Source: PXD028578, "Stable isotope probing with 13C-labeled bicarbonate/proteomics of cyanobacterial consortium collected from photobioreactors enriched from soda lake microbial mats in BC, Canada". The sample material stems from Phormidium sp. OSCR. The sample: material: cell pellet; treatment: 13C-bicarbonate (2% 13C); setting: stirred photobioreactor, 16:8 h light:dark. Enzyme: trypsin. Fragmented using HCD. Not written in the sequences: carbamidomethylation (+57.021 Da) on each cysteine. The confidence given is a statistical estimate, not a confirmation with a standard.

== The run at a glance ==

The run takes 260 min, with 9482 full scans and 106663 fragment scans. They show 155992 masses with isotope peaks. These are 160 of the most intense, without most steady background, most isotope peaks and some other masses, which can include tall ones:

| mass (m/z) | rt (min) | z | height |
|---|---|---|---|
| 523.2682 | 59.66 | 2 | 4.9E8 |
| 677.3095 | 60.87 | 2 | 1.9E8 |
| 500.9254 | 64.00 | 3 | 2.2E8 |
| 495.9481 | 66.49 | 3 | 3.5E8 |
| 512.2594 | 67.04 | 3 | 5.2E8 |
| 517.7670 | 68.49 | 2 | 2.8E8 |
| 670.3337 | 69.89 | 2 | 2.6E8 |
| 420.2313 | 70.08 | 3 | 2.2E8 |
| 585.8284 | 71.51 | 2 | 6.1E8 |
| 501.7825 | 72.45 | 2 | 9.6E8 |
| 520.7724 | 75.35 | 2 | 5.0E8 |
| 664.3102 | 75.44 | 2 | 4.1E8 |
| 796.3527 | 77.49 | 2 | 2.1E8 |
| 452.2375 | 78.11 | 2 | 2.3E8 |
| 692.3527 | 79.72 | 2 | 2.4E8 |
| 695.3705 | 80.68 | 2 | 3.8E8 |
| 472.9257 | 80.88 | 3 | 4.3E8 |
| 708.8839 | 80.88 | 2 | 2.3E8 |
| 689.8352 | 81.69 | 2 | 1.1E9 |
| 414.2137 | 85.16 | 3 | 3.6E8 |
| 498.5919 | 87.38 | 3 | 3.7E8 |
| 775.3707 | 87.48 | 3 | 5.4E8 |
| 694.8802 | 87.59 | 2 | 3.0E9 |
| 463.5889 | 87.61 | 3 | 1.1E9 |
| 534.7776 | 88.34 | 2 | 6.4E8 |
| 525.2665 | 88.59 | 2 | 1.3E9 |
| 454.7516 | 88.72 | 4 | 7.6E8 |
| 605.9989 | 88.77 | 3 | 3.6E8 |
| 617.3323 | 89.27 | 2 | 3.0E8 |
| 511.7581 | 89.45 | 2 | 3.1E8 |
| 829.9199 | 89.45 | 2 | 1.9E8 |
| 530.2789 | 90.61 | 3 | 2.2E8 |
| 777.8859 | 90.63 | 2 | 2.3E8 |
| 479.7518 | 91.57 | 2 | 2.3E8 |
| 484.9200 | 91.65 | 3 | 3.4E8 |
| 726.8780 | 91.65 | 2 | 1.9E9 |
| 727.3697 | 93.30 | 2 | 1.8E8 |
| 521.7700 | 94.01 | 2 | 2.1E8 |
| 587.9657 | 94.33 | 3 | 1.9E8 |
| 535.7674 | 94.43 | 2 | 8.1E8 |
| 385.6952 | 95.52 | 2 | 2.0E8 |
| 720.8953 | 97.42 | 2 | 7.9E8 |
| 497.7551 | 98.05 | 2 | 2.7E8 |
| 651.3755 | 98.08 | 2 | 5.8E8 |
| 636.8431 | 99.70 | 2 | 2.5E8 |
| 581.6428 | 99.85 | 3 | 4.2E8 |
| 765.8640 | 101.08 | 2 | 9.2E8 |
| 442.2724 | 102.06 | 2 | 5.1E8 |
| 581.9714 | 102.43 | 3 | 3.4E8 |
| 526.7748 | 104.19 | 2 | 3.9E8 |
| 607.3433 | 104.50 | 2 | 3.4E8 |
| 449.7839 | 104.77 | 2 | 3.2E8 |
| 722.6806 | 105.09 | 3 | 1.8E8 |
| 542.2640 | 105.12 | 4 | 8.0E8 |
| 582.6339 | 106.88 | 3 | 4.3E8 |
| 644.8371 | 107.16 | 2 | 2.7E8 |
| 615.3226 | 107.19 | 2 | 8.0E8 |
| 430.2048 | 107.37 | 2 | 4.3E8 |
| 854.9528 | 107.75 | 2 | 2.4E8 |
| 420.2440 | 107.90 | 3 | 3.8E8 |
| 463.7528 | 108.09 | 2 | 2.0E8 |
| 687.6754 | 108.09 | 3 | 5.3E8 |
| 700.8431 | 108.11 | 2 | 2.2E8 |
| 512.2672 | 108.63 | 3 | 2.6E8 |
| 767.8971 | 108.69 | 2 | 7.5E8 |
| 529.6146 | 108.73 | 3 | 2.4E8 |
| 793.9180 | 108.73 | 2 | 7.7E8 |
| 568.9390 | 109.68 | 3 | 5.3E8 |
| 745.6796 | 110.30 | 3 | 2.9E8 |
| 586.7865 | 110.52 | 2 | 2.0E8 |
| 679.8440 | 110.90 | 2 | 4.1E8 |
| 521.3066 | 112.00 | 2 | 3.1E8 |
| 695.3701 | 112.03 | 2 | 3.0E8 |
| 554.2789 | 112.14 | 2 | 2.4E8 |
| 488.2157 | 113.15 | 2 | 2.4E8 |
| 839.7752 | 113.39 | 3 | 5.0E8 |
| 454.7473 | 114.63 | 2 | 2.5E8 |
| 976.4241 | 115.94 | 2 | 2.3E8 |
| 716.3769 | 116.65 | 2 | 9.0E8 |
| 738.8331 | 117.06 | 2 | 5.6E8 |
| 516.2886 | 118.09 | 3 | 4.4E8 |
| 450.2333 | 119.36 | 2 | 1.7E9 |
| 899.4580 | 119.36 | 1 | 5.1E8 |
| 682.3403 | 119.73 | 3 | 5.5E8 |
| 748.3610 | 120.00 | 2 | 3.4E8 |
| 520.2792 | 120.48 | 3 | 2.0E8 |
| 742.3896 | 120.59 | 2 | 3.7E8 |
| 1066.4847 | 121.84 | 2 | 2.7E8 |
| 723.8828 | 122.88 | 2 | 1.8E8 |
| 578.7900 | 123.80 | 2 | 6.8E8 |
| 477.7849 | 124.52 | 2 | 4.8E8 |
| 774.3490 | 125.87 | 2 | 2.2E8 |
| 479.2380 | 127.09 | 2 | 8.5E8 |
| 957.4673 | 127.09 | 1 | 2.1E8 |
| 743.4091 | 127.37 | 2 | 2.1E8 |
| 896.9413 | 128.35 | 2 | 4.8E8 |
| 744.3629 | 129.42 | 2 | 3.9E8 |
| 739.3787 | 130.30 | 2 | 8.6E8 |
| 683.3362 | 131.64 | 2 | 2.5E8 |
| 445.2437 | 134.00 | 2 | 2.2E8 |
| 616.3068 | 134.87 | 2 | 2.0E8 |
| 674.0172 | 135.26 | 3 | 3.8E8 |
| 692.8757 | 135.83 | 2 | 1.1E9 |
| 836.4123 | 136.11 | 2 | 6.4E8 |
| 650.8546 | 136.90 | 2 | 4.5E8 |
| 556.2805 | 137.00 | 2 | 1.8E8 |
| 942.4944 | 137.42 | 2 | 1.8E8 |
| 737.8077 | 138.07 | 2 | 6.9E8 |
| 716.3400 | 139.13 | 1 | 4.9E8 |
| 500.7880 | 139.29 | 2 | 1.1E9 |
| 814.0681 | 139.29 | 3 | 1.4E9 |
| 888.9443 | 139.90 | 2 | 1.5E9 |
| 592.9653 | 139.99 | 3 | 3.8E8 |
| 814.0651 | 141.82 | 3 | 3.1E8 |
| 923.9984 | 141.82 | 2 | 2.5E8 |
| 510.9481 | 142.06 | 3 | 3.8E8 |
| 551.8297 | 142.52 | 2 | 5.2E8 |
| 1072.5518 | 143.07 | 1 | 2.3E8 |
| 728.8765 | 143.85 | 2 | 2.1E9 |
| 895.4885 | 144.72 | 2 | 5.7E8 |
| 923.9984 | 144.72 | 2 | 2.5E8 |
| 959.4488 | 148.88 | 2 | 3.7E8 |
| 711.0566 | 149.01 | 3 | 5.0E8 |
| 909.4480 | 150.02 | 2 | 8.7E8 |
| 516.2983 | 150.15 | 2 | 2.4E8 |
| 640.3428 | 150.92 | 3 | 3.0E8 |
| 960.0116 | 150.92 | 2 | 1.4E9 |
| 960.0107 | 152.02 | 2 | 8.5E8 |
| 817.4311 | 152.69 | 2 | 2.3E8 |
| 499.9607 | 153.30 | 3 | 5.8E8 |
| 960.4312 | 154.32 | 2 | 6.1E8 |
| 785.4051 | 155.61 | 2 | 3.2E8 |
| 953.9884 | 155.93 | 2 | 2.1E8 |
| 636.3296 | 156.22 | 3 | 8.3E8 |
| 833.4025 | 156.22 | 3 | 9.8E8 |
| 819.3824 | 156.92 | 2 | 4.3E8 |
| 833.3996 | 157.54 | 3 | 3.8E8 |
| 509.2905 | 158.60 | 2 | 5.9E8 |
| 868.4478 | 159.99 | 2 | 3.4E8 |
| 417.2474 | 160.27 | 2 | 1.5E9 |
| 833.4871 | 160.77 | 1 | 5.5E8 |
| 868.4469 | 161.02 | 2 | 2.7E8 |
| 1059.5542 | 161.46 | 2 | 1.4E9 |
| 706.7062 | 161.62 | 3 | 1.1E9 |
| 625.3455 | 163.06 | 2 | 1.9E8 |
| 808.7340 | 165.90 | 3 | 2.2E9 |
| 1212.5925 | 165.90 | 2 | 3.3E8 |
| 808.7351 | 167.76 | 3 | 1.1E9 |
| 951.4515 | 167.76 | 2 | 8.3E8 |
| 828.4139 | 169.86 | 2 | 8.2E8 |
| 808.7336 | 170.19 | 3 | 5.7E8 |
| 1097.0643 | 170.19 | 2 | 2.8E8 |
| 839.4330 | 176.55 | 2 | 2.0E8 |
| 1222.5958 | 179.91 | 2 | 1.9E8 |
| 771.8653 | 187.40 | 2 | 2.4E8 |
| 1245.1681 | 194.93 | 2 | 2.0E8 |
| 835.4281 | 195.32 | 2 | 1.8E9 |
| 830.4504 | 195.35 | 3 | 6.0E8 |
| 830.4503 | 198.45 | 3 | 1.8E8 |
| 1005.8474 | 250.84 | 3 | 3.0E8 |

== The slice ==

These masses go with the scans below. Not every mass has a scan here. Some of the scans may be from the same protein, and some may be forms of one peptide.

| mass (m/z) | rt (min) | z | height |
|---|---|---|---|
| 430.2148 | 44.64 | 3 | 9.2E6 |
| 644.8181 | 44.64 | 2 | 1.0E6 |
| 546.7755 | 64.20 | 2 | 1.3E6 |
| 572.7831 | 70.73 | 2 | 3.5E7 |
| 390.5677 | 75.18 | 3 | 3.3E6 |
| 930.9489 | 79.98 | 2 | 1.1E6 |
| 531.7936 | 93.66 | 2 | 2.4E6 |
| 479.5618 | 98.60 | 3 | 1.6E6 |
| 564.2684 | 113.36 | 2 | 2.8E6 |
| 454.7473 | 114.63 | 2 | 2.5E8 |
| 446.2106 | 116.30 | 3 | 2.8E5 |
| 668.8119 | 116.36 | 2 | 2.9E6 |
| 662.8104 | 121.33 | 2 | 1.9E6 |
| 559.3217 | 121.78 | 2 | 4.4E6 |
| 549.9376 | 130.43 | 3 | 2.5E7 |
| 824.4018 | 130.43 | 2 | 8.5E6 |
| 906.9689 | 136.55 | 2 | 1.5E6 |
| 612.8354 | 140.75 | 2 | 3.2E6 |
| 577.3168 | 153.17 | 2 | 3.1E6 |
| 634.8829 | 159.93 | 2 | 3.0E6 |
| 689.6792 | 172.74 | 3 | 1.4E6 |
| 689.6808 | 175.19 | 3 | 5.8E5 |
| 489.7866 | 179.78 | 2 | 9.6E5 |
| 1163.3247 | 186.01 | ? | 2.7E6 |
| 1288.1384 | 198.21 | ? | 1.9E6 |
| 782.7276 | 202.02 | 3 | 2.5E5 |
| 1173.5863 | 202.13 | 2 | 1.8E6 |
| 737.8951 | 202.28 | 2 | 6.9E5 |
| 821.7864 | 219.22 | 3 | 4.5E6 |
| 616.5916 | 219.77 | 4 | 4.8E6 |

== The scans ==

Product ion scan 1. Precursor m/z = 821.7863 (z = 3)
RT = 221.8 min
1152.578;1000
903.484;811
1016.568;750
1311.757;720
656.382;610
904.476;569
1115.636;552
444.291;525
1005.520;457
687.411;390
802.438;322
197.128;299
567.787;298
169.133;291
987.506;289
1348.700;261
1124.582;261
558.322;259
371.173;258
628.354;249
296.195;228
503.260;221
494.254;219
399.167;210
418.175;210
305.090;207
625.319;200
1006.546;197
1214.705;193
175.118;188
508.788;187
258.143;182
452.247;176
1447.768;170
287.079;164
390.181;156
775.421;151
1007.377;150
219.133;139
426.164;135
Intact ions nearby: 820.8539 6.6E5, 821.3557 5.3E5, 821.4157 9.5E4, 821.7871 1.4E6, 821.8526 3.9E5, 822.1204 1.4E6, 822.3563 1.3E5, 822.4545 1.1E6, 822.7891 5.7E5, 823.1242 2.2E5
Peak identities:
m/z 175.118: y1 +R
m/z 444.291: y4 +GIV
m/z 687.411: y6 +KD
m/z 802.438: y7 +D
m/z 903.484: y8 +T
m/z 452.247: y8^2
m/z 1016.568: y9 +L
m/z 508.788: y9^2
m/z 1115.636: y10 +V
m/z 558.322: y10^2
m/z 1214.705: y11 +V
m/z 1311.757: y12 +P
m/z 656.382: y12^2
m/z 628.354: b5
m/z 775.421: b6 +F
m/z 503.260: b8^2 +ET
m/z 1152.578: b9 +F
m/z 625.319: b10^2 +P
m/z 1348.700: b11 +V
m/z 1447.768: b12 +V
m/z 987.506: b8-18
m/z 494.254: b8-18^2
m/z 567.787: b9-18^2
m/z 1124.582: a9
m/z 169.133: int. PV-28
m/z 197.128: int. PV
m/z 296.195: int. PVV
Proposed sequence: RLPNFFETFPVVLTDKDGIVR
Conf.: high, 99%

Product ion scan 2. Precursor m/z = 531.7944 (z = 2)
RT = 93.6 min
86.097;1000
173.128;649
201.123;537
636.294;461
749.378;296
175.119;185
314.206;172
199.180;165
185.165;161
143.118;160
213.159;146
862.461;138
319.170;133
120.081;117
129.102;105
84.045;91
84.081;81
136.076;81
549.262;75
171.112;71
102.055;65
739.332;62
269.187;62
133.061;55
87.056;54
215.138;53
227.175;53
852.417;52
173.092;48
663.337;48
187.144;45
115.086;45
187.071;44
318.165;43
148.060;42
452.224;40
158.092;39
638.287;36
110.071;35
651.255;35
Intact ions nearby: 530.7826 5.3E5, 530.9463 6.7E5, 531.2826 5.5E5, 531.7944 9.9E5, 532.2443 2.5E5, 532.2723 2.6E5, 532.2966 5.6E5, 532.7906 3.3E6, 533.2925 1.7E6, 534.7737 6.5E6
Peak identities:
m/z 175.119: y1 +R
m/z 319.170: y3 +GS
m/z 549.262: y5 +TE
m/z 636.294: y6 +S
m/z 749.378: y7 +L
m/z 862.461: y8 +L
m/z 201.123: b2 +SL
m/z 314.206: b3 +L
m/z 158.092: y1-17
m/z 173.128: a2
m/z 187.071: int. EG
m/z 199.180: int. LL-28
m/z 227.175: int. LL
m/z 84.045: imm. E-18
m/z 86.097: imm. L/I
m/z 102.055: imm. E
Proposed sequence: SLLLSTEGSR
Conf.: high, 99%

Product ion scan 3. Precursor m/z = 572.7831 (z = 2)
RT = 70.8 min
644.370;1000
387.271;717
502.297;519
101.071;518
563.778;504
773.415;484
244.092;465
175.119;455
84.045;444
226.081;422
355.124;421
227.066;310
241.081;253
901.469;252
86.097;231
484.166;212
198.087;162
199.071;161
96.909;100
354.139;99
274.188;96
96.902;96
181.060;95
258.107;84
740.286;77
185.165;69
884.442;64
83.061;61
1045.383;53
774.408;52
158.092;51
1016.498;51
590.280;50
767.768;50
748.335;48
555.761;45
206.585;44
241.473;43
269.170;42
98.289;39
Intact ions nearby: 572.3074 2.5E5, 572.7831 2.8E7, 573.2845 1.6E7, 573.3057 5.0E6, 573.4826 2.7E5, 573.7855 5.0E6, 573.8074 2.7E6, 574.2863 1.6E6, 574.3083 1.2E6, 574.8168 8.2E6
Peak identities:
m/z 175.119: y1 +R
m/z 274.188: y2 +V
m/z 387.271: y3 +L
m/z 502.297: y4 +D
m/z 644.370: y6 +AA
m/z 773.415: y7 +E
m/z 901.469: y8 +Q
m/z 1016.498: y9 +D
m/z 244.092: b2 +QD
m/z 158.092: y1-17
m/z 884.442: y8-17
m/z 226.081: b2-18
m/z 227.066: b2-17
m/z 354.139: b3-18
m/z 355.124: b3-17
m/z 484.166: b4-17
m/z 740.286: b7-18
m/z 101.071: a1
m/z 563.778: precursor-18^2
m/z 258.107: int. QE
m/z 84.045: imm. E-18
m/z 86.097: imm. L/I
Proposed sequence: QDQEAADLVR
Conf.: high, 99%

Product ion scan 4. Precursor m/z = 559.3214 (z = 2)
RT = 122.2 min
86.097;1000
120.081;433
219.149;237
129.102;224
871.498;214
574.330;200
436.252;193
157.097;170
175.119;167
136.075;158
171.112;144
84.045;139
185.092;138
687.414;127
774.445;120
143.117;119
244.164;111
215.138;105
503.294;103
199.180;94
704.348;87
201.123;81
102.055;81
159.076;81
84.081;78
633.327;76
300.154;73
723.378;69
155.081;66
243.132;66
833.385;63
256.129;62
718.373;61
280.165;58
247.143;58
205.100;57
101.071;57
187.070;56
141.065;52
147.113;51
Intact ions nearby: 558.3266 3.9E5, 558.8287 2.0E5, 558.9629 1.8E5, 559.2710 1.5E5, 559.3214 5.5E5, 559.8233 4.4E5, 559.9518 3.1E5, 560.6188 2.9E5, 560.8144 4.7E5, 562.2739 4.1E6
Peak identities:
m/z 175.119: y1 +R
m/z 503.294: y5
m/z 574.330: y6 +A
m/z 687.414: y7 +L
m/z 774.445: y8 +S
m/z 871.498: y9 +P
m/z 436.252: y9^2
m/z 247.143: b2 +FV
m/z 219.149: a2
m/z 141.065: int. AS-18
m/z 143.117: int. GI-28
m/z 157.097: int. PS-28
m/z 159.076: int. AS
m/z 171.112: int. GI
m/z 185.092: int. PS
m/z 201.123: int. SL
m/z 86.097: imm. L/I
m/z 120.081: imm. F
Proposed sequence: FVPSLAASGIR
Conf.: high, 99%

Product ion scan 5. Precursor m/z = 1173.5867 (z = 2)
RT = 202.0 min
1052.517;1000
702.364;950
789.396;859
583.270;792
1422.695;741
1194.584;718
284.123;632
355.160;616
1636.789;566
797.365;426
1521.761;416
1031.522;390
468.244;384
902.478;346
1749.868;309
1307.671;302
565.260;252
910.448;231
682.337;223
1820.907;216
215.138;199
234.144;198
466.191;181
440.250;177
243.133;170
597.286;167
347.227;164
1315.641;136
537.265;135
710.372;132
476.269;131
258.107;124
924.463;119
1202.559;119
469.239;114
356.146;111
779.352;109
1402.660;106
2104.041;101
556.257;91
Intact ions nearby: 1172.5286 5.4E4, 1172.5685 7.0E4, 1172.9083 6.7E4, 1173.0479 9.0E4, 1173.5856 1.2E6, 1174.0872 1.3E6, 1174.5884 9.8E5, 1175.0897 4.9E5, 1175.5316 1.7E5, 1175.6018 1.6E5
Peak identities: no ion series assigned
Proposed sequence: unknown

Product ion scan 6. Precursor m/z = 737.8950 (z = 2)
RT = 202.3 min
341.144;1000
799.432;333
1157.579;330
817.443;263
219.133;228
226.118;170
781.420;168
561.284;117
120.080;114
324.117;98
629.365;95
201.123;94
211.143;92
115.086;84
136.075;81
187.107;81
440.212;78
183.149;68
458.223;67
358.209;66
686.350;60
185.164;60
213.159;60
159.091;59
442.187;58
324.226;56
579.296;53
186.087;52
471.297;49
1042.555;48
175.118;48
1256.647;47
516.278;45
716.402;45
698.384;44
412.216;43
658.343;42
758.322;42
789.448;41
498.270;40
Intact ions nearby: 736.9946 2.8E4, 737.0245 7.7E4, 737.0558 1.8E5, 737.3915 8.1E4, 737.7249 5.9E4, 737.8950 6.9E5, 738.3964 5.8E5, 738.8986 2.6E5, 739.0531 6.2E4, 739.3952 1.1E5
Peak identities:
m/z 219.133: y2 +LS
m/z 561.284: y5 +QDV
m/z 658.343: y6 +P
m/z 211.143: b2 +LP
m/z 324.226: b3 +L
m/z 471.297: b4 +F
m/z 629.365: b6 +SA
m/z 716.402: b7 +S
m/z 817.443: b8 +T
m/z 1042.555: b10 +PQ
m/z 1157.579: b11 +D
m/z 1256.647: b12 +V
m/z 201.123: y2-18
m/z 698.384: b7-18
m/z 799.432: b8-18
m/z 183.149: a2
m/z 789.448: a8
m/z 185.164: int. VL-28
m/z 213.159: int. VL
m/z 226.118: int. PQ
m/z 341.144: int. PQD
m/z 358.209: int. PLF
m/z 440.212: int. PQDV
m/z 516.278: int. PLFSA
m/z 120.080: imm. F
Proposed sequence: LPLFSASTPQDVLS
Conf.: high, 99%

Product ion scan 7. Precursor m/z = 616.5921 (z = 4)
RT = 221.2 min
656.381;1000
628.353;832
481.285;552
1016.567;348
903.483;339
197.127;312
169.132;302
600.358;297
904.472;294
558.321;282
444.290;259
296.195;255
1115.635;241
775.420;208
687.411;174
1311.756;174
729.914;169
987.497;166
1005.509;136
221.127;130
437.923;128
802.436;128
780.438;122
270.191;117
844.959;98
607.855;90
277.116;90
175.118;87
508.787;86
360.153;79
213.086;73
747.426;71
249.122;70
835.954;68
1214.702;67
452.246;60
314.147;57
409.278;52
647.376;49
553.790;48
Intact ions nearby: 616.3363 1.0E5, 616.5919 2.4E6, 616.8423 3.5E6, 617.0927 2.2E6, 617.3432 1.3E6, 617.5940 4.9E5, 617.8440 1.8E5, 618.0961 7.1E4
Same neutral mass as scan 1, in a different charge state. Shared peaks include that scan's y8^2, y9, y9^2, y10, y10^2, y11, y12 and y12^2.
Peak identities:
m/z 175.118: y1 +R
m/z 444.290: y4 +GIV
m/z 687.411: y6 +KD
m/z 802.436: y7 +D
m/z 903.483: y8 +T
m/z 452.246: y8^2
m/z 1016.567: y9 +L
m/z 508.787: y9^2
m/z 1115.635: y10 +V
m/z 558.321: y10^2
m/z 1214.702: y11 +V
m/z 607.855: y11^2
m/z 1311.756: y12 +P
m/z 656.381: y12^2
m/z 437.923: y12^3
m/z 729.914: y13^2 +F
m/z 780.438: y14^2 +T
m/z 844.959: y15^2 +E
m/z 270.191: b2 +RL
m/z 481.285: b4 +PN
m/z 628.353: b5 +F
m/z 775.420: b6 +F
m/z 1005.509: b8 +ET
m/z 647.376: y12-18^2
m/z 835.954: y15-18^2
m/z 987.497: b8-18
m/z 600.358: a5
m/z 747.426: a6
m/z 169.132: int. PV-28
m/z 197.127: int. PV
m/z 221.127: int. TF-28
m/z 249.122: int. TF
m/z 277.116: int. FE
m/z 296.195: int. PVV
m/z 409.278: int. PVVL
Proposed sequence: RLPNFFETFPVVLTDKDGIVR
Conf.: high, 99%

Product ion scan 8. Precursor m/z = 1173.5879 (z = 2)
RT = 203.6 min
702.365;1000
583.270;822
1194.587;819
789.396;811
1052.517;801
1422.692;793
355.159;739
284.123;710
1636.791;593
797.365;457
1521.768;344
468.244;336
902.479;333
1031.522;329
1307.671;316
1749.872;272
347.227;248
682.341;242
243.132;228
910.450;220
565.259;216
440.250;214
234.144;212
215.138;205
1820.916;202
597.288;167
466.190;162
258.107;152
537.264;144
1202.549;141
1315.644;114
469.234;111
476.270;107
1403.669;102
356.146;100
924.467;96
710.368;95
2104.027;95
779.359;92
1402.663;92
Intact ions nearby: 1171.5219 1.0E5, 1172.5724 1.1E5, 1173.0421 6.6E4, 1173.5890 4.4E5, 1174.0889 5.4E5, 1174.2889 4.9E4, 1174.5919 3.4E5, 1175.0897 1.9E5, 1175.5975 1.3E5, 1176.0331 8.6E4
Peak identities: no ion series assigned
Proposed sequence: unknown

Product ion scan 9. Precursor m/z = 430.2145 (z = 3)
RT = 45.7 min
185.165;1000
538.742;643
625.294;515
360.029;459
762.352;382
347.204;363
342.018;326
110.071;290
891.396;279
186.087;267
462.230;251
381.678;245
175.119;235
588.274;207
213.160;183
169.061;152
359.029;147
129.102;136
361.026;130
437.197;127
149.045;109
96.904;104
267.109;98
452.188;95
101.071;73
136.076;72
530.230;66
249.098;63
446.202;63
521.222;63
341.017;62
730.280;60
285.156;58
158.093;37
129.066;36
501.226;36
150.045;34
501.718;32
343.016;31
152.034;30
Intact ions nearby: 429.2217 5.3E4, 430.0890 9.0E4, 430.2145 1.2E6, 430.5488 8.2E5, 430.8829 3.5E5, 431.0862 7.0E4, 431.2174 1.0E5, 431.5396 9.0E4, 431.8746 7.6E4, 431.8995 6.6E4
Peak identities:
m/z 175.119: y1 +R
m/z 347.204: y3 +TA
m/z 462.230: y4 +D
m/z 625.294: y5 +Y
m/z 762.352: y6 +H
m/z 381.678: y6^2
m/z 891.396: y7 +E
m/z 446.202: y7^2
m/z 538.742: y9^2 +GQ
m/z 588.274: y10^2 +V
m/z 213.160: b2 +IV
m/z 158.093: y1-17
m/z 437.197: y7-18^2
m/z 501.226: y8-18^2
m/z 501.718: y8-17^2
m/z 530.230: y9-17^2
m/z 185.165: a2
m/z 186.087: int. GQ
m/z 249.098: int. EH-18
m/z 267.109: int. EH
m/z 285.156: int. VGQ
m/z 452.188: int. GQEH
m/z 101.071: imm. Q
m/z 110.071: imm. H
m/z 136.076: imm. Y
Proposed sequence: IVGQEHYDTAR
Conf.: high, 99%

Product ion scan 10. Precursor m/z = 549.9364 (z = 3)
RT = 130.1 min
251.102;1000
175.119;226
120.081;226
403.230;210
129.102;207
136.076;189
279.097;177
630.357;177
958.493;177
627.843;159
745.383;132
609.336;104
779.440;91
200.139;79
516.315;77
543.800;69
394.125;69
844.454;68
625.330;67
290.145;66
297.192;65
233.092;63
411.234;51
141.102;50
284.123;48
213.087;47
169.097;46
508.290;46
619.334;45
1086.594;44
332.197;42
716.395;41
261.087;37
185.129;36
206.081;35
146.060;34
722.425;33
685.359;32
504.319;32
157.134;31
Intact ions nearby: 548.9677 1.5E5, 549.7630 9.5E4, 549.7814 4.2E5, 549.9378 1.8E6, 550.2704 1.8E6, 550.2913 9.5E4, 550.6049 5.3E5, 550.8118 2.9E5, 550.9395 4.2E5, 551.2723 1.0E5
Peak identities:
m/z 175.119: y1 +R
m/z 290.145: y2 +D
m/z 403.230: y3 +L
m/z 516.315: y4 +L
m/z 630.357: y5 +N
m/z 745.383: y6 +D
m/z 844.454: y7 +V
m/z 958.493: y8 +N
m/z 1086.594: y9 +K
m/z 543.800: y9^2
m/z 627.843: y11^2 +PA
m/z 685.359: y12^2 +D
m/z 279.097: b2 +DY
m/z 394.125: b3 +D
m/z 619.334: y11-17^2
m/z 261.087: b2-18
m/z 251.102: a2
m/z 141.102: int. PA-28
m/z 169.097: int. PA
m/z 200.139: int. AK
m/z 213.087: int. DP
m/z 284.123: int. DPA
m/z 297.192: int. PAK
m/z 411.234: int. PAKN
m/z 625.330: int. PAKNVD
m/z 136.076: imm. Y
Proposed sequence: DYDPAKNVDNLLDR
Conf.: high, 99%

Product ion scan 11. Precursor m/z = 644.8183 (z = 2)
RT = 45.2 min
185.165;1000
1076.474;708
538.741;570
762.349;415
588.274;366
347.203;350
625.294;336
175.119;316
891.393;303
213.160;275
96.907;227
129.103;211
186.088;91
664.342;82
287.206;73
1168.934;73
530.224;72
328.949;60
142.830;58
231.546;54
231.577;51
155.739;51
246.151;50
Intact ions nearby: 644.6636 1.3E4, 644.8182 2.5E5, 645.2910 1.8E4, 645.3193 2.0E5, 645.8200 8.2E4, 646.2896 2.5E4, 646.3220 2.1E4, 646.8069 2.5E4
Same neutral mass as scan 9, at another charge and at about the same time. Recurring here: scan 9's b2, y1, y3, y5, y6, y7, y9^2 and y10^2.
Peak identities:
m/z 175.119: y1 +R
m/z 347.203: y3 +TA
m/z 625.294: y5 +YD
m/z 762.349: y6 +H
m/z 891.393: y7 +E
m/z 1076.474: y9 +GQ
m/z 538.741: y9^2
m/z 588.274: y10^2 +V
m/z 213.160: b2 +IV
m/z 664.342: b6
m/z 530.224: y9-17^2
m/z 185.165: a2
m/z 186.088: int. GQ
Proposed sequence: IVGQEHYDTAR
Conf.: high, 99%

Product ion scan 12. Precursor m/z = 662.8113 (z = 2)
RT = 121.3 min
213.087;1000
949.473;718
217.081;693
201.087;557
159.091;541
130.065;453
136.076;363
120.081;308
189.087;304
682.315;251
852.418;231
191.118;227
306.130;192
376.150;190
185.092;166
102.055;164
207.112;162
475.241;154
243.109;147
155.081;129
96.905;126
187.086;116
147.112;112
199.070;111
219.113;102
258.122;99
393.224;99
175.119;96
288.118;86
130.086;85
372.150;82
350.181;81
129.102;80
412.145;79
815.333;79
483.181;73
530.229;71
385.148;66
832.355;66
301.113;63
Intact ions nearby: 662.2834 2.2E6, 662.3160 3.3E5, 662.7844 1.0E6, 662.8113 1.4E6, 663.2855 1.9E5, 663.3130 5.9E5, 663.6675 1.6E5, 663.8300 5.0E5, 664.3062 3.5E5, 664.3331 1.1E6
Peak identities:
m/z 175.119: y1 +R
m/z 393.224: y3 +AF
m/z 682.315: y6 +SSD
m/z 852.418: y8 +GL
m/z 949.473: y9 +P
m/z 475.241: y9^2
m/z 213.087: b2 +PD
m/z 376.150: b3 +Y
m/z 530.229: b5 +PG
m/z 185.092: a2
m/z 155.081: int. PG
m/z 191.118: int. AF-28
m/z 219.113: int. AF
m/z 120.081: imm. F
m/z 136.076: imm. Y
Proposed sequence: PDYPGLSSDAFR
Conf.: high, 99%

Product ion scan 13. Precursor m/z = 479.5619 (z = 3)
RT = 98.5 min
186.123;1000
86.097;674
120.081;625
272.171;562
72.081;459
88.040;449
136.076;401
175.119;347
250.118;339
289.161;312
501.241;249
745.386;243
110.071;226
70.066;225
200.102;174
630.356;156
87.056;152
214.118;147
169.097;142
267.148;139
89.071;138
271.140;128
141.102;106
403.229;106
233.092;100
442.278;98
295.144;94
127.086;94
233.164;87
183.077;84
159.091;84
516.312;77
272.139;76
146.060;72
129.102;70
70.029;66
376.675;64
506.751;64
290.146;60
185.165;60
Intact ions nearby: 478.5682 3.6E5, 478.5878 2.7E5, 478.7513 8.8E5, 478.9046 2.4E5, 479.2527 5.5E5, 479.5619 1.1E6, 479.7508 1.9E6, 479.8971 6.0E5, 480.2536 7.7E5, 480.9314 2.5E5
Peak identities:
m/z 175.119: y1 +R
m/z 289.161: y2 +N
m/z 501.241: y4 +PD
m/z 376.675: y6^2 +NH
m/z 506.751: y8^2 +FI
m/z 87.056: a1
m/z 250.118: a2
m/z 267.148: int. FF-28
m/z 295.144: int. FF
m/z 70.066: imm. P
m/z 86.097: imm. L/I
m/z 88.040: imm. D
m/z 110.071: imm. H
m/z 120.081: imm. F
m/z 136.076: imm. Y
Proposed sequence: NYFFINHPDNR
Conf.: high, 99%

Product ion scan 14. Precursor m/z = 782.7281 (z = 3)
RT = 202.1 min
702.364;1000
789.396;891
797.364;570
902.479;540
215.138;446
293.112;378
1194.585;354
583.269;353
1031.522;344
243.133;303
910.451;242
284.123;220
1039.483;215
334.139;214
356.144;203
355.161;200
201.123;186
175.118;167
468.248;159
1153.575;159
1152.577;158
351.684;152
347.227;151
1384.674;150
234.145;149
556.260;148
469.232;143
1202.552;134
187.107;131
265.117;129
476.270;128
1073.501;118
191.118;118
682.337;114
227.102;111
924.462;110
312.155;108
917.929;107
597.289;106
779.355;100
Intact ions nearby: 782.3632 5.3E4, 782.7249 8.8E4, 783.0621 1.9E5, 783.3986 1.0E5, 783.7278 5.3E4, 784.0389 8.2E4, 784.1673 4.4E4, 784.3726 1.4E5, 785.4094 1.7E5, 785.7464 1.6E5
Peak identities:
m/z 234.145: y2 +SK
m/z 347.227: y3 +L
m/z 476.270: y4 +E
m/z 702.364: y6 +PE
m/z 351.684: y6^2
m/z 789.396: y7 +S
m/z 902.479: y8 +L
m/z 1031.522: y9 +E
m/z 1194.585: y10 +Y
m/z 243.133: b2 +ID[Methyl]
m/z 597.289: b6
m/z 924.462: b9 +LDV
m/z 1039.483: b10 +D
m/z 1152.577: b11 +I
m/z 215.138: a2
m/z 201.123: int. LS
m/z 227.102: int. D[Methyl]P
m/z 265.117: int. YE-28
m/z 284.123: int. D[Methyl]PG
m/z 293.112: int. YE
m/z 355.161: int. PGEA
m/z 356.144: int. PEE
m/z 556.260: int. PEELS
m/z 583.269: int. PGEALD
m/z 1153.575: b11+i
Proposed sequence: ID[Methyl]PGEALDVDIYELSPEELSK
Conf.: medium, 70%
Competing matches: IDPGEALD[Methyl]VDIYELSPEELSK (very low, 10%); IDPGEALDVD[Methyl]IYELSPEELSK (very low, 5%)
These differ only in where the modification sits.

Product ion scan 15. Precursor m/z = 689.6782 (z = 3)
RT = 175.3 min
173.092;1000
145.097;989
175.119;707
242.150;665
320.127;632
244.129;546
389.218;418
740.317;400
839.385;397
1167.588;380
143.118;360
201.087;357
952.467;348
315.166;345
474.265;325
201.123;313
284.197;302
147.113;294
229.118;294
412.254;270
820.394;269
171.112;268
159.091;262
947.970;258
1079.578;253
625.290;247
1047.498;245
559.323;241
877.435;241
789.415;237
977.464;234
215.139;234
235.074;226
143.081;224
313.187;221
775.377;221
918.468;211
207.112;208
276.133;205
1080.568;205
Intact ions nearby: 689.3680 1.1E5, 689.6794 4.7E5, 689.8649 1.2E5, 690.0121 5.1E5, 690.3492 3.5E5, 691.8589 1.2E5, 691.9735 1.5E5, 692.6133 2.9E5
Peak identities:
m/z 175.119: y1 +R
m/z 625.290: y5
m/z 740.317: y6 +D
m/z 839.385: y7 +V
m/z 952.467: y8 +L
m/z 1080.568: y9 +K
m/z 1167.588: y10 +S
m/z 820.394: y14^2
m/z 947.970: y17^2 +AAI
m/z 173.092: b2 +TA
m/z 244.129: b3 +A
m/z 315.166: b4 +A
m/z 145.097: a2
m/z 143.081: int. AA
m/z 201.087: int. EA
m/z 201.123: int. ID-28
m/z 229.118: int. ID
Proposed sequence: TAAAIDEEVSKLVDEAYSR
Conf.: high, 99%

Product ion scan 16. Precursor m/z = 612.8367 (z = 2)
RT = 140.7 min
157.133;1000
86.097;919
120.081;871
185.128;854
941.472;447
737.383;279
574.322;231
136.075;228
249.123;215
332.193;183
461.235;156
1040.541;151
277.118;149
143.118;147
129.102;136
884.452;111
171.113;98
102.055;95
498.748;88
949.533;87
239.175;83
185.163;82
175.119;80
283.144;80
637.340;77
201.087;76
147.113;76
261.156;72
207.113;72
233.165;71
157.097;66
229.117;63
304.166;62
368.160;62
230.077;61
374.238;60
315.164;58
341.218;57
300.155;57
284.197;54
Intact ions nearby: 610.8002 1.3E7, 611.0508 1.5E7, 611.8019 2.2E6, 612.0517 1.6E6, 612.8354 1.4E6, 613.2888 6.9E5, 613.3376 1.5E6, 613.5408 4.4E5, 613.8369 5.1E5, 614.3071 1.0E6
Peak identities:
m/z 147.113: y1 +K
m/z 332.193: y3 +NA
m/z 461.235: y4 +E
m/z 574.322: y5 +L
m/z 737.383: y6 +Y
m/z 884.452: y7 +F
m/z 941.472: y8 +G
m/z 1040.541: y9 +V
m/z 185.128: b2 +AL
m/z 284.197: b3 +V
m/z 341.218: b4 +G
m/z 129.102: y1-18
m/z 315.164: y3-17
m/z 157.133: a2
m/z 157.097: int. VG
m/z 304.166: int. VGF
m/z 368.160: int. GFY
m/z 86.097: imm. L/I
m/z 102.055: imm. E
m/z 120.081: imm. F
m/z 136.075: imm. Y
Proposed sequence: ALVGFYLENAK
Conf.: high, 99%

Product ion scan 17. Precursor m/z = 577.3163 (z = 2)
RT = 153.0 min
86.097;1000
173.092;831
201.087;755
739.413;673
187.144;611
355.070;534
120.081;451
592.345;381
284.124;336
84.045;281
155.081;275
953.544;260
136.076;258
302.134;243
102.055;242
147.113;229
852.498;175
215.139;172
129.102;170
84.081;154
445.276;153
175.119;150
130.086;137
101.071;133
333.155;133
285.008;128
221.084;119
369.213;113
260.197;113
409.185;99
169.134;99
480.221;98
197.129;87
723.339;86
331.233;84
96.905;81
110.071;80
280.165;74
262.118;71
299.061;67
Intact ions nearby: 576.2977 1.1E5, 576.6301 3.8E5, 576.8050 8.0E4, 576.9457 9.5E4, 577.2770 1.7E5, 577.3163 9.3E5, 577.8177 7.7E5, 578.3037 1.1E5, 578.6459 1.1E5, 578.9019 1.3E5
Peak identities:
m/z 147.113: y1 +K
m/z 260.197: y2 +L
m/z 331.233: y3 +A
m/z 445.276: y4 +N
m/z 592.345: y5 +F
m/z 739.413: y6 +F
m/z 852.498: y7 +L
m/z 953.544: y8 +T
m/z 201.087: b2 +AE
m/z 302.134: b3 +T
m/z 129.102: y1-18
m/z 130.086: y1-17
m/z 284.124: b3-18
m/z 173.092: a2
m/z 187.144: int. TL-28
m/z 197.129: int. TL-18
m/z 215.139: int. TL
m/z 262.118: int. FN
m/z 333.155: int. FNA
m/z 409.185: int. FFN
m/z 480.221: int. FFNA
m/z 84.045: imm. E-18
m/z 84.081: imm. K-17
m/z 86.097: imm. L/I
m/z 102.055: imm. E
m/z 120.081: imm. F
Proposed sequence: AETLFFNALK
Conf.: high, 99%

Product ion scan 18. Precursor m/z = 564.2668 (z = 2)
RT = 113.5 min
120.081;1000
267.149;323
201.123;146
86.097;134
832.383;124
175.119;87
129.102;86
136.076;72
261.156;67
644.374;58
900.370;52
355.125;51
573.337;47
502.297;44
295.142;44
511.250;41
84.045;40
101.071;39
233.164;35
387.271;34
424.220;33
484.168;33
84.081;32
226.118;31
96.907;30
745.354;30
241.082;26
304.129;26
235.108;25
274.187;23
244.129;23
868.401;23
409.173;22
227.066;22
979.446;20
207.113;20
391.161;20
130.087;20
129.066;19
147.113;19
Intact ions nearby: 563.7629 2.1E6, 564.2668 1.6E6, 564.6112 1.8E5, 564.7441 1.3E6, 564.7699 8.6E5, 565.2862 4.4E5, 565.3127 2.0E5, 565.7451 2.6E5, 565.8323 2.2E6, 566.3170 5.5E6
Against scan 3, this peptide measures about 17.03 Da lighter. Recurring here: that scan's y1, y2, y3, y4 and y6. Moved by the same mass: that scan's b2 to 227.066.
Peak identities:
m/z 175.119: y1 +R
m/z 274.187: y2 +V
m/z 387.271: y3 +L
m/z 502.297: y4 +D
m/z 573.337: y5 +A
m/z 644.374: y6 +A
m/z 227.066: b2 +[Gln->pyro-Glu]-QD
m/z 355.125: b3 +Q
m/z 484.168: b4 +E
m/z 84.045: a1
m/z 86.097: imm. L/I
m/z 101.071: imm. Q
Proposed sequence: [Gln->pyro-Glu]-QDQEAADLVR
Conf.: fairly high, 90%

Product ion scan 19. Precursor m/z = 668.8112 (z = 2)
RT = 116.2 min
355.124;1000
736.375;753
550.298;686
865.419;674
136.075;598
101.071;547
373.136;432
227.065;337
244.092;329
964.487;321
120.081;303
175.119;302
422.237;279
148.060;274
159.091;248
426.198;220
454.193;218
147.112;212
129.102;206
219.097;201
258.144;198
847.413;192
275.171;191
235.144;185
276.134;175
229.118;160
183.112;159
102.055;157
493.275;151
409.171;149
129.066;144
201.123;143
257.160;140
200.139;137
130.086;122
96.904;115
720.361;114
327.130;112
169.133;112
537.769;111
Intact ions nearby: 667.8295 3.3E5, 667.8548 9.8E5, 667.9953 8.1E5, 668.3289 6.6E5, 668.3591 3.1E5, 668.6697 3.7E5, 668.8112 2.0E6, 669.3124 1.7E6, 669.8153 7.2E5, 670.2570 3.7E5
Peak identities:
m/z 147.112: y1 +K
m/z 275.171: y2 +Q
m/z 422.237: y3 +F
m/z 493.275: y4 +A
m/z 550.298: y5 +G
m/z 736.375: y6 +W
m/z 865.419: y7 +E
m/z 964.487: y8 +V
m/z 373.136: b3 +EDQ
m/z 129.102: y1-18
m/z 130.086: y1-17
m/z 257.160: y2-18
m/z 258.144: y2-17
m/z 847.413: y7-18
m/z 537.769: y9-18^2
m/z 227.065: b2-18
m/z 355.124: b3-18
m/z 454.193: b4-18
m/z 102.055: a1
m/z 129.066: int. GA
m/z 201.123: int. VE-28
m/z 229.118: int. VE
m/z 244.092: int. DQ
m/z 276.134: int. FQ
m/z 101.071: imm. Q
m/z 120.081: imm. F
m/z 159.091: imm. W
Proposed sequence: EDQVEWGAFQK
Conf.: high, 99%

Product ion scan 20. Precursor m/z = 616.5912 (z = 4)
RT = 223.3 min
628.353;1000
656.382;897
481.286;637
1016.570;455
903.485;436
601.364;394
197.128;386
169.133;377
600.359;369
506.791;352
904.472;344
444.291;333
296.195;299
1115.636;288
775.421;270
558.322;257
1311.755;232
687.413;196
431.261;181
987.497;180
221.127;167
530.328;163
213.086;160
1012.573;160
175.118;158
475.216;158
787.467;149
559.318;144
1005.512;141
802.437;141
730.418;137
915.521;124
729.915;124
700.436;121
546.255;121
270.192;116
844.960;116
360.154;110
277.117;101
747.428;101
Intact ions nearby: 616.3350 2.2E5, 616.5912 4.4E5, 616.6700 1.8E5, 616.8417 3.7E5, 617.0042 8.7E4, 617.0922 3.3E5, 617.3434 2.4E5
The same neutral mass as scan 1, in a different charge state, but 2 min later. Shared peaks include that scan's y6, y7, y8, y9, y10, y10^2, y12 and y12^2.
Peak identities:
m/z 175.118: y1 +R
m/z 444.291: y4 +GIV
m/z 559.318: y5 +D
m/z 687.413: y6 +K
m/z 802.437: y7 +D
m/z 903.485: y8 +T
m/z 1016.570: y9 +L
m/z 1115.636: y10 +V
m/z 558.322: y10^2
m/z 1311.755: y12 +PV
m/z 656.382: y12^2
m/z 729.915: y13^2 +F
m/z 844.960: y15^2 +ET
m/z 270.192: b2 +RL
m/z 481.286: b4 +PN
m/z 628.353: b5 +F
m/z 775.421: b6 +F
m/z 1005.512: b8 +ET
m/z 987.497: b8-18
m/z 600.359: a5
m/z 747.428: a6
m/z 169.133: int. PV-28
m/z 197.128: int. PV
m/z 277.117: int. FE
m/z 296.195: int. PVV
m/z 475.216: int. ETFP
m/z 730.418: y13^2+i
Proposed sequence: RLPNFFETFPVVLTDKDGIVR
Conf.: high, 99%

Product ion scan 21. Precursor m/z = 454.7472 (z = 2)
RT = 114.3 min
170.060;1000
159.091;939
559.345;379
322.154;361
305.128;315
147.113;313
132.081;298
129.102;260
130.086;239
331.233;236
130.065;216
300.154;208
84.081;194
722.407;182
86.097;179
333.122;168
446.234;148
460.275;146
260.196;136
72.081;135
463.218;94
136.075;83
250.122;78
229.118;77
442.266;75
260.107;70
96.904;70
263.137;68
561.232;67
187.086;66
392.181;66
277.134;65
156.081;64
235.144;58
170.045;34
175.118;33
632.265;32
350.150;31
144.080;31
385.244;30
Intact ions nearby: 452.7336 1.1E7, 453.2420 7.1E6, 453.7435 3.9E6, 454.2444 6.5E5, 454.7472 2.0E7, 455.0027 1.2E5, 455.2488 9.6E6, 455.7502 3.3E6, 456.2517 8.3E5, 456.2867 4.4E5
Peak identities: no ion series assigned
Proposed sequence: none found

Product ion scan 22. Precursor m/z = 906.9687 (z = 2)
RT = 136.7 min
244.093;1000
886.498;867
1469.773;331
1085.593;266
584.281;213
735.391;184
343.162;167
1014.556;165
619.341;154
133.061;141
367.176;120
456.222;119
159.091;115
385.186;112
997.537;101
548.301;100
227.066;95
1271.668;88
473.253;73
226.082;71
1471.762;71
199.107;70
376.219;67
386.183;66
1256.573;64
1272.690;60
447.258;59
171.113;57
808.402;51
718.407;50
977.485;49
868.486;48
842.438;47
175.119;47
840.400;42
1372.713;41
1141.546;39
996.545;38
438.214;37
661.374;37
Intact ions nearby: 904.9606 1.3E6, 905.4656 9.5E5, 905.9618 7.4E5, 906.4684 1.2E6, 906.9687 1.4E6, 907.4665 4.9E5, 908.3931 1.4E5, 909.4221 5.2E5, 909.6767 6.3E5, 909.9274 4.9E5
Peak identities:
m/z 376.219: y3 +TQK
m/z 447.258: y4 +A
m/z 548.301: y5 +T
m/z 619.341: y6 +A
m/z 718.407: y7 +V
m/z 886.498: y9 +PA
m/z 1014.556: y10 +Q
m/z 1085.593: y11 +A
m/z 1271.668: y12 +W
m/z 1372.713: y13 +T
m/z 1469.773: y14 +P
m/z 735.391: y14^2
m/z 244.093: b2 +DQ
m/z 343.162: b3 +V
m/z 868.486: y9-18
m/z 996.545: y10-18
m/z 997.537: y10-17
m/z 226.082: b2-18
m/z 227.066: b2-17
m/z 171.113: int. AV
m/z 199.107: int. PT
m/z 367.176: int. PTW-18
m/z 385.186: int. PTW
m/z 386.183: int. WAQ
m/z 456.222: int. PTWA
m/z 584.281: int. PTWAQ
m/z 159.091: imm. W
Proposed sequence: DQVPTWAQPAVATATQK at M+1
Conf.: high, 99%

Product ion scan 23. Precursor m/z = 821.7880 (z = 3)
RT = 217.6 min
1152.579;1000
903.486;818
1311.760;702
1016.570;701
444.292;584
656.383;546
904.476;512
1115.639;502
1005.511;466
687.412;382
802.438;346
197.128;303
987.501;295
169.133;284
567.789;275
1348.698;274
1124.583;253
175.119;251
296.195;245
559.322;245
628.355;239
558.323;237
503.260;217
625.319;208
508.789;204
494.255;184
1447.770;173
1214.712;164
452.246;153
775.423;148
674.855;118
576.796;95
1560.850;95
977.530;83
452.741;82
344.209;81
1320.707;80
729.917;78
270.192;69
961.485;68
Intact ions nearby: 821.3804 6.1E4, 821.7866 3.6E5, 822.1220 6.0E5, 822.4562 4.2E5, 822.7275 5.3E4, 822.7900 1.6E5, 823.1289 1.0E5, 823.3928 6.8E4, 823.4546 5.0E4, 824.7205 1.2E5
The same neutral mass as scan 7, in a different charge state, but 4 min earlier. The peaks in common include that scan's y9, y9^2, y10, y10^2, y11, y12, y12^2 and y13^2.
Peak identities:
m/z 175.119: y1 +R
m/z 444.292: y4 +GIV
m/z 559.322: y5 +D
m/z 687.412: y6 +K
m/z 344.209: y6^2
m/z 802.438: y7 +D
m/z 903.486: y8 +T
m/z 452.246: y8^2
m/z 1016.570: y9 +L
m/z 508.789: y9^2
m/z 1115.639: y10 +V
m/z 558.323: y10^2
m/z 1214.712: y11 +V
m/z 1311.760: y12 +P
m/z 656.383: y12^2
m/z 729.917: y13^2 +F
m/z 270.192: b2 +RL
m/z 628.355: b5 +PNF
m/z 775.423: b6 +F
m/z 452.741: b7^2 +E
m/z 1005.511: b8 +T
m/z 503.260: b8^2
m/z 1152.579: b9 +F
m/z 576.796: b9^2
m/z 625.319: b10^2 +P
m/z 1348.698: b11 +V
m/z 674.855: b11^2
m/z 1447.770: b12 +V
m/z 1560.850: b13 +L
m/z 987.501: b8-18
m/z 494.255: b8-18^2
m/z 567.789: b9-18^2
m/z 1124.583: a9
m/z 1320.707: a11
m/z 169.133: int. PV-28
m/z 197.128: int. PV
m/z 296.195: int. PVV
Proposed sequence: RLPNFFETFPVVLTDKDGIVR
Conf.: high, 99%

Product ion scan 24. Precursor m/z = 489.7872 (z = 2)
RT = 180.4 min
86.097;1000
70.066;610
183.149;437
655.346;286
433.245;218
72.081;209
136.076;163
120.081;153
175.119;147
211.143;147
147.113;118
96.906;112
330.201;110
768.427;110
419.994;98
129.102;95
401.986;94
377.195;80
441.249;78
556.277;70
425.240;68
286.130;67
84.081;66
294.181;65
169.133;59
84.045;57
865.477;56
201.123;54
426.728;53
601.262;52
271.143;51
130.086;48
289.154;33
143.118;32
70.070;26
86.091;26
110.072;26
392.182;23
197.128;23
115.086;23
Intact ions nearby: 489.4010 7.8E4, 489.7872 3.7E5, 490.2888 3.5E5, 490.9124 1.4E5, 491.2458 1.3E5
Peak identities:
m/z 147.113: y1 +K
m/z 294.181: y2 +F
m/z 441.249: y3 +F
m/z 556.277: y4 +D
m/z 655.346: y5 +V
m/z 768.427: y6 +I
m/z 865.477: y7 +P
m/z 433.245: y7^2
m/z 211.143: b2 +IP
m/z 129.102: y1-18
m/z 130.086: y1-17
m/z 183.149: a2
m/z 425.240: int. PIVD
m/z 70.066: imm. P
m/z 72.081: imm. V
m/z 84.081: imm. K-17
m/z 86.097: imm. L/I
m/z 120.081: imm. F
Proposed sequence: IPIVDFFK
Conf.: high, 99%

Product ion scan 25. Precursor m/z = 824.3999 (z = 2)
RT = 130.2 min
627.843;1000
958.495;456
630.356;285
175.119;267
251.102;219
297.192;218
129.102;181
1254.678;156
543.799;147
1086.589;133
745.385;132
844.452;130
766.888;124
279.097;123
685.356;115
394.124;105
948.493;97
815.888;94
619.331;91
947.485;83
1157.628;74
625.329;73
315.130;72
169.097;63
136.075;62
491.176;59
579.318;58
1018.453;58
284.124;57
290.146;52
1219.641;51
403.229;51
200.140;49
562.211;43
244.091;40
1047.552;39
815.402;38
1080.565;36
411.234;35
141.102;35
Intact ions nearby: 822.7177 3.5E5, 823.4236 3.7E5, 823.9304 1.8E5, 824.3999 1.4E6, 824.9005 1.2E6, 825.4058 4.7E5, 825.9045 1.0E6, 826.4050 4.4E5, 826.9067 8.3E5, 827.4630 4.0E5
The same neutral mass as scan 10, at another charge and at about the same time. The peaks in common include that scan's y5, y6, y7, y8, y9, y9^2, y11^2 and y12^2.
Peak identities:
m/z 175.119: y1 +R
m/z 290.146: y2 +D
m/z 403.229: y3 +L
m/z 630.356: y5 +NL
m/z 745.385: y6 +D
m/z 844.452: y7 +V
m/z 958.495: y8 +N
m/z 1086.589: y9 +K
m/z 543.799: y9^2
m/z 1157.628: y10 +A
m/z 579.318: y10^2
m/z 1254.678: y11 +P
m/z 627.843: y11^2
m/z 685.356: y12^2 +D
m/z 766.888: y13^2 +Y
m/z 279.097: b2 +DY
m/z 394.124: b3 +D
m/z 491.176: b4 +P
m/z 562.211: b5 +A
m/z 1018.453: b9
m/z 619.331: y11-17^2
m/z 251.102: a2
m/z 815.402: precursor-18^2
m/z 815.888: precursor-17^2
m/z 141.102: int. PA-28
m/z 169.097: int. PA
m/z 200.140: int. AK
m/z 284.124: int. DPA
m/z 297.192: int. PAK
m/z 411.234: int. PAKN
m/z 625.329: int. PAKNVD
m/z 136.075: imm. Y
Proposed sequence: DYDPAKNVDNLLDR
Conf.: high, 99%

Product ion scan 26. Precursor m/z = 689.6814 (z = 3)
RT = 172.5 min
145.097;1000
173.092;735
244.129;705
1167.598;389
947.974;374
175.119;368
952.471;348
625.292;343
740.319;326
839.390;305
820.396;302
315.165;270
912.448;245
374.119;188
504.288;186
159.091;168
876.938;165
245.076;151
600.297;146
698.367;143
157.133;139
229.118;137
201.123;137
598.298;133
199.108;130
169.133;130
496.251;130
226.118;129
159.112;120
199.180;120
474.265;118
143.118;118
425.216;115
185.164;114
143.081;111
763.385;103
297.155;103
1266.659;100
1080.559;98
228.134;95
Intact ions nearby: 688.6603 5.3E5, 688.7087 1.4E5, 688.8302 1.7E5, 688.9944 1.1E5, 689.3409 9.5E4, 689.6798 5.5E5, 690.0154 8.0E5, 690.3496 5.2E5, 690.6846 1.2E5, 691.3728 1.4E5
The same precursor as scan 15, but 3 min earlier. Shared peaks include that scan's y5, y6, y7, y8, y9, y10, y14^2 and y17^2.
Peak identities:
m/z 175.119: y1 +R
m/z 425.216: y3 +YS
m/z 496.251: y4 +A
m/z 625.292: y5 +E
m/z 740.319: y6 +D
m/z 839.390: y7 +V
m/z 952.471: y8 +L
m/z 1080.559: y9 +K
m/z 1167.598: y10 +S
m/z 1266.659: y11 +V
m/z 698.367: y12^2 +E
m/z 820.396: y14^2 +DE
m/z 876.938: y15^2 +I
m/z 912.448: y16^2 +A
m/z 947.974: y17^2 +A
m/z 173.092: b2 +TA
m/z 244.129: b3 +A
m/z 315.165: b4 +A
m/z 226.118: b3-18
m/z 297.155: b4-18
m/z 145.097: a2
m/z 143.081: int. AA
m/z 201.123: int. ID-28
m/z 229.118: int. ID
m/z 245.076: int. DE
m/z 374.119: int. DEE
Proposed sequence: TAAAIDEEVSKLVDEAYSR
Conf.: high, 99%

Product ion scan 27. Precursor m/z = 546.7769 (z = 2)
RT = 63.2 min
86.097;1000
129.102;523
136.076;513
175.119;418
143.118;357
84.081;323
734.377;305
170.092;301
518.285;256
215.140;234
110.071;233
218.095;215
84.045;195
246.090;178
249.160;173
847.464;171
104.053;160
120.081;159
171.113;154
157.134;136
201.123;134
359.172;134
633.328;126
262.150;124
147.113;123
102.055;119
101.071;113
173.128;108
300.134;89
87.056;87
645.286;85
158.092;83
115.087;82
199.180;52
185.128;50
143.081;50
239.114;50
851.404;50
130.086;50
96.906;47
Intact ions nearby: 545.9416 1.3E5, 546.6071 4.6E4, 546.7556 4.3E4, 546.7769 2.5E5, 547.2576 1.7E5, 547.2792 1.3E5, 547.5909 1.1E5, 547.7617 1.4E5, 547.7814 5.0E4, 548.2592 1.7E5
Peak identities:
m/z 175.119: y1 +R
m/z 633.328: y6
m/z 734.377: y7 +T
m/z 847.464: y8 +L
m/z 246.090: b2 +NM
m/z 359.172: b3 +L
m/z 158.092: y1-17
m/z 87.056: a1
m/z 218.095: a2
m/z 86.097: imm. L/I
m/z 104.053: imm. M
Proposed sequence: NMLTTNATAR
Conf.: medium, 70%

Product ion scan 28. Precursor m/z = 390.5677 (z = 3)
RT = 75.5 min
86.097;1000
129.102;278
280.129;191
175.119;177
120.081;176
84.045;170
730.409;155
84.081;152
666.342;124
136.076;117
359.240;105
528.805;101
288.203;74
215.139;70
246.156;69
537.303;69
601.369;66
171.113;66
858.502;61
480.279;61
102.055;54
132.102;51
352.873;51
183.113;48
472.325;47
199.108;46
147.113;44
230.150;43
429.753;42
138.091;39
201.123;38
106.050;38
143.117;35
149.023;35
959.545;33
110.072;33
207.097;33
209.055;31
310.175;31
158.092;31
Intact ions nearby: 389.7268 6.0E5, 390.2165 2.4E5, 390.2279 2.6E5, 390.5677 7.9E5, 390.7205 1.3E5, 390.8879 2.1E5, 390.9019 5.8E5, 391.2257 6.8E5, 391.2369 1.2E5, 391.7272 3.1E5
Peak identities:
m/z 175.119: y1 +R
m/z 246.156: y2 +A
m/z 359.240: y3 +I
m/z 472.325: y4 +L
m/z 601.369: y5 +E
m/z 730.409: y6 +E
m/z 858.502: y7 +K
m/z 429.753: y7^2
m/z 959.545: y8 +T
m/z 480.279: y8^2
m/z 528.805: y9^2 +P
m/z 352.873: y9^3
m/z 158.092: y1-17
m/z 171.113: int. PT-28
m/z 199.108: int. PT
m/z 230.150: int. TK
m/z 84.045: imm. E-18
m/z 84.081: imm. K-17
m/z 86.097: imm. L/I
m/z 102.055: imm. E
Proposed sequence: LPTKEELIAR
Conf.: high, 99%

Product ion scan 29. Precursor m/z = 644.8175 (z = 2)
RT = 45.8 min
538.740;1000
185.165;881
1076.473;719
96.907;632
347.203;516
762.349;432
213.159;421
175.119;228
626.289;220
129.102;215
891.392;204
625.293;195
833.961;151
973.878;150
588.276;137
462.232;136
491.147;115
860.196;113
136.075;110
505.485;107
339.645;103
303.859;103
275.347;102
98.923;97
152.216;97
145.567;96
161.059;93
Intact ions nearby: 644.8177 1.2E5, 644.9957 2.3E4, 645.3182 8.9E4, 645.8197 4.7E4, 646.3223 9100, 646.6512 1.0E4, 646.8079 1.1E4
Same neutral mass as scan 9, in a different charge state and at about the same time. Shared peaks include that scan's y1, y3, y4, y5, y6, y7, y9^2 and y10^2.
Peak identities:
m/z 175.119: y1 +R
m/z 347.203: y3 +TA
m/z 462.232: y4 +D
m/z 625.293: y5 +Y
m/z 762.349: y6 +H
m/z 891.392: y7 +E
m/z 1076.473: y9 +GQ
m/z 538.740: y9^2
m/z 588.276: y10^2 +V
m/z 213.159: b2 +IV
m/z 185.165: a2
m/z 136.075: imm. Y
Proposed sequence: IVGQEHYDTAR
Conf.: high, 99%

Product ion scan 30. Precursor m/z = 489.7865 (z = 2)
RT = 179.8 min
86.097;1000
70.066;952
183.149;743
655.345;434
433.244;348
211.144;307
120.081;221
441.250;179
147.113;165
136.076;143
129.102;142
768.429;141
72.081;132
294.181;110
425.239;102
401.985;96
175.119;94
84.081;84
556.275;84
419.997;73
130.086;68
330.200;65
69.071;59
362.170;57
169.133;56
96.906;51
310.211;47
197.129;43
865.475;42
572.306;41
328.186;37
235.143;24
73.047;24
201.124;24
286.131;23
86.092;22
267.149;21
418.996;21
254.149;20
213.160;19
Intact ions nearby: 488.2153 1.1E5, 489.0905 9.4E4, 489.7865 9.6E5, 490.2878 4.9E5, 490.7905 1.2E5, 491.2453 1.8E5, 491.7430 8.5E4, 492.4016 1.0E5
Same precursor as scan 24. Recurring here: that scan's y1, y2, y3, y4, y5, y6, y7 and y7^2.
Peak identities:
m/z 147.113: y1 +K
m/z 294.181: y2 +F
m/z 441.250: y3 +F
m/z 556.275: y4 +D
m/z 655.345: y5 +V
m/z 768.429: y6 +I
m/z 865.475: y7 +P
m/z 433.244: y7^2
m/z 211.144: b2 +IP
m/z 129.102: y1-18
m/z 130.086: y1-17
m/z 183.149: a2
m/z 213.160: int. IV
m/z 310.211: int. PIV
m/z 328.186: int. IVD
m/z 362.170: int. VDF
m/z 425.239: int. PIVD
m/z 572.306: int. PIVDF
m/z 70.066: imm. P
m/z 72.081: imm. V
m/z 84.081: imm. K-17
m/z 86.097: imm. L/I
m/z 120.081: imm. F
Proposed sequence: IPIVDFFK
Conf.: high, 99%

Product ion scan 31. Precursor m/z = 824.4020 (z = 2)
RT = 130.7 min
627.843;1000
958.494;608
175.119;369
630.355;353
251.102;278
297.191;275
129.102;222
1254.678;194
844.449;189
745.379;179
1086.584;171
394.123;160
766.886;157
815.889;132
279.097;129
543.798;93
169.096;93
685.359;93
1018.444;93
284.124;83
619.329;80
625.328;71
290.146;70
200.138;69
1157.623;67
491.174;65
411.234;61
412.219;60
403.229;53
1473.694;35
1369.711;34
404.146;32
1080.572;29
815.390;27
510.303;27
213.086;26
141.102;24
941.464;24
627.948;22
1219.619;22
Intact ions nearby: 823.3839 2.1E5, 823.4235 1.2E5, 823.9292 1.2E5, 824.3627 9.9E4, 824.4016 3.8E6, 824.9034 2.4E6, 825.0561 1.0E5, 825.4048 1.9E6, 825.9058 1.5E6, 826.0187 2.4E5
Same neutral mass as scan 10, at another charge. Shared peaks include that scan's y5, y6, y7, y8, y9, y9^2, y11^2 and y12^2.
Peak identities:
m/z 175.119: y1 +R
m/z 290.146: y2 +D
m/z 403.229: y3 +L
m/z 630.355: y5 +NL
m/z 745.379: y6 +D
m/z 844.449: y7 +V
m/z 958.494: y8 +N
m/z 1086.584: y9 +K
m/z 543.798: y9^2
m/z 1157.623: y10 +A
m/z 1254.678: y11 +P
m/z 627.843: y11^2
m/z 1369.711: y12 +D
m/z 685.359: y12^2
m/z 766.886: y13^2 +Y
m/z 279.097: b2 +DY
m/z 394.123: b3 +D
m/z 491.174: b4 +P
m/z 1018.444: b9
m/z 1473.694: b13
m/z 941.464: y8-17
m/z 619.329: y11-17^2
m/z 251.102: a2
m/z 815.390: precursor-18^2
m/z 815.889: precursor-17^2
m/z 141.102: int. PA-28
m/z 169.096: int. PA
m/z 200.138: int. AK
m/z 213.086: int. DP
m/z 284.124: int. DPA
m/z 297.191: int. PAK
m/z 411.234: int. PAKN
m/z 412.219: int. DPAK
m/z 510.303: int. PAKNV
m/z 625.328: int. PAKNVD
Proposed sequence: DYDPAKNVDNLLDR
Conf.: high, 99%

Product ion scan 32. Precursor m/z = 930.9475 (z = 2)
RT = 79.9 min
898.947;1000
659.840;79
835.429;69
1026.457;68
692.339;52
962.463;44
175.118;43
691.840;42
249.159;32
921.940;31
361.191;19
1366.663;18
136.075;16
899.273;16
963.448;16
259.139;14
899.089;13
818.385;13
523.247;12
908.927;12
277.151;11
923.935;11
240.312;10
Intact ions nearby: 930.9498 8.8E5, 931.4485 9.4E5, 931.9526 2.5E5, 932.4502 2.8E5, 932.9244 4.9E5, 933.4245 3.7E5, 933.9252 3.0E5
Peak identities: no ion series assigned
Proposed sequence: no confident match

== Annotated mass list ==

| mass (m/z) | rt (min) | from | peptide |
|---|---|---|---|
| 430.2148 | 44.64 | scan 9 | IVGQEHYDTAR |
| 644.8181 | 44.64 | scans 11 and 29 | IVGQEHYDTAR |
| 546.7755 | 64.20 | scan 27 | NMLTTNATAR (uncertain) |
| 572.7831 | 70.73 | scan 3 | QDQEAADLVR |
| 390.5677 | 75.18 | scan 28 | LPTKEELIAR |
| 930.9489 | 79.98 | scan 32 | not assigned |
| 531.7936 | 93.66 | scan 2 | SLLLSTEGSR |
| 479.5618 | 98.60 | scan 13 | NYFFINHPDNR |
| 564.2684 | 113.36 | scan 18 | [Gln->pyro-Glu]-QDQEAADLVR |
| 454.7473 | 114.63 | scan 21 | not assigned |
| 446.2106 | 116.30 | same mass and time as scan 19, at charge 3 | EDQVEWGAFQK |
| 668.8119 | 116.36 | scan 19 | EDQVEWGAFQK |
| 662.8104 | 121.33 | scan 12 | PDYPGLSSDAFR |
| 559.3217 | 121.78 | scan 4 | FVPSLAASGIR |
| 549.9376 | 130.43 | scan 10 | DYDPAKNVDNLLDR |
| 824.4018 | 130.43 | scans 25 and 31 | DYDPAKNVDNLLDR |
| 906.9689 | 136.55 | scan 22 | DQVPTWAQPAVATATQK at M+1 |
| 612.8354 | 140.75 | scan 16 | ALVGFYLENAK |
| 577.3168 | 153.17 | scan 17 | AETLFFNALK |
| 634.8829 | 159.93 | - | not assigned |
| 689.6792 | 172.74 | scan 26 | TAAAIDEEVSKLVDEAYSR |
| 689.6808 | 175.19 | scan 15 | TAAAIDEEVSKLVDEAYSR |
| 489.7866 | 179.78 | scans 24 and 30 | IPIVDFFK |
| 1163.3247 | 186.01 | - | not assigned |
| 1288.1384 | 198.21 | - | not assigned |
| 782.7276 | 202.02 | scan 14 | ID[Methyl]PGEALDVDIYELSPEELSK (site uncertain) |
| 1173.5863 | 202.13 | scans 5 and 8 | not assigned |
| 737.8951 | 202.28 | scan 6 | LPLFSASTPQDVLS |
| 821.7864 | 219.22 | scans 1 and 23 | RLPNFFETFPVVLTDKDGIVR |
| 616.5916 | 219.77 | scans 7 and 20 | RLPNFFETFPVVLTDKDGIVR |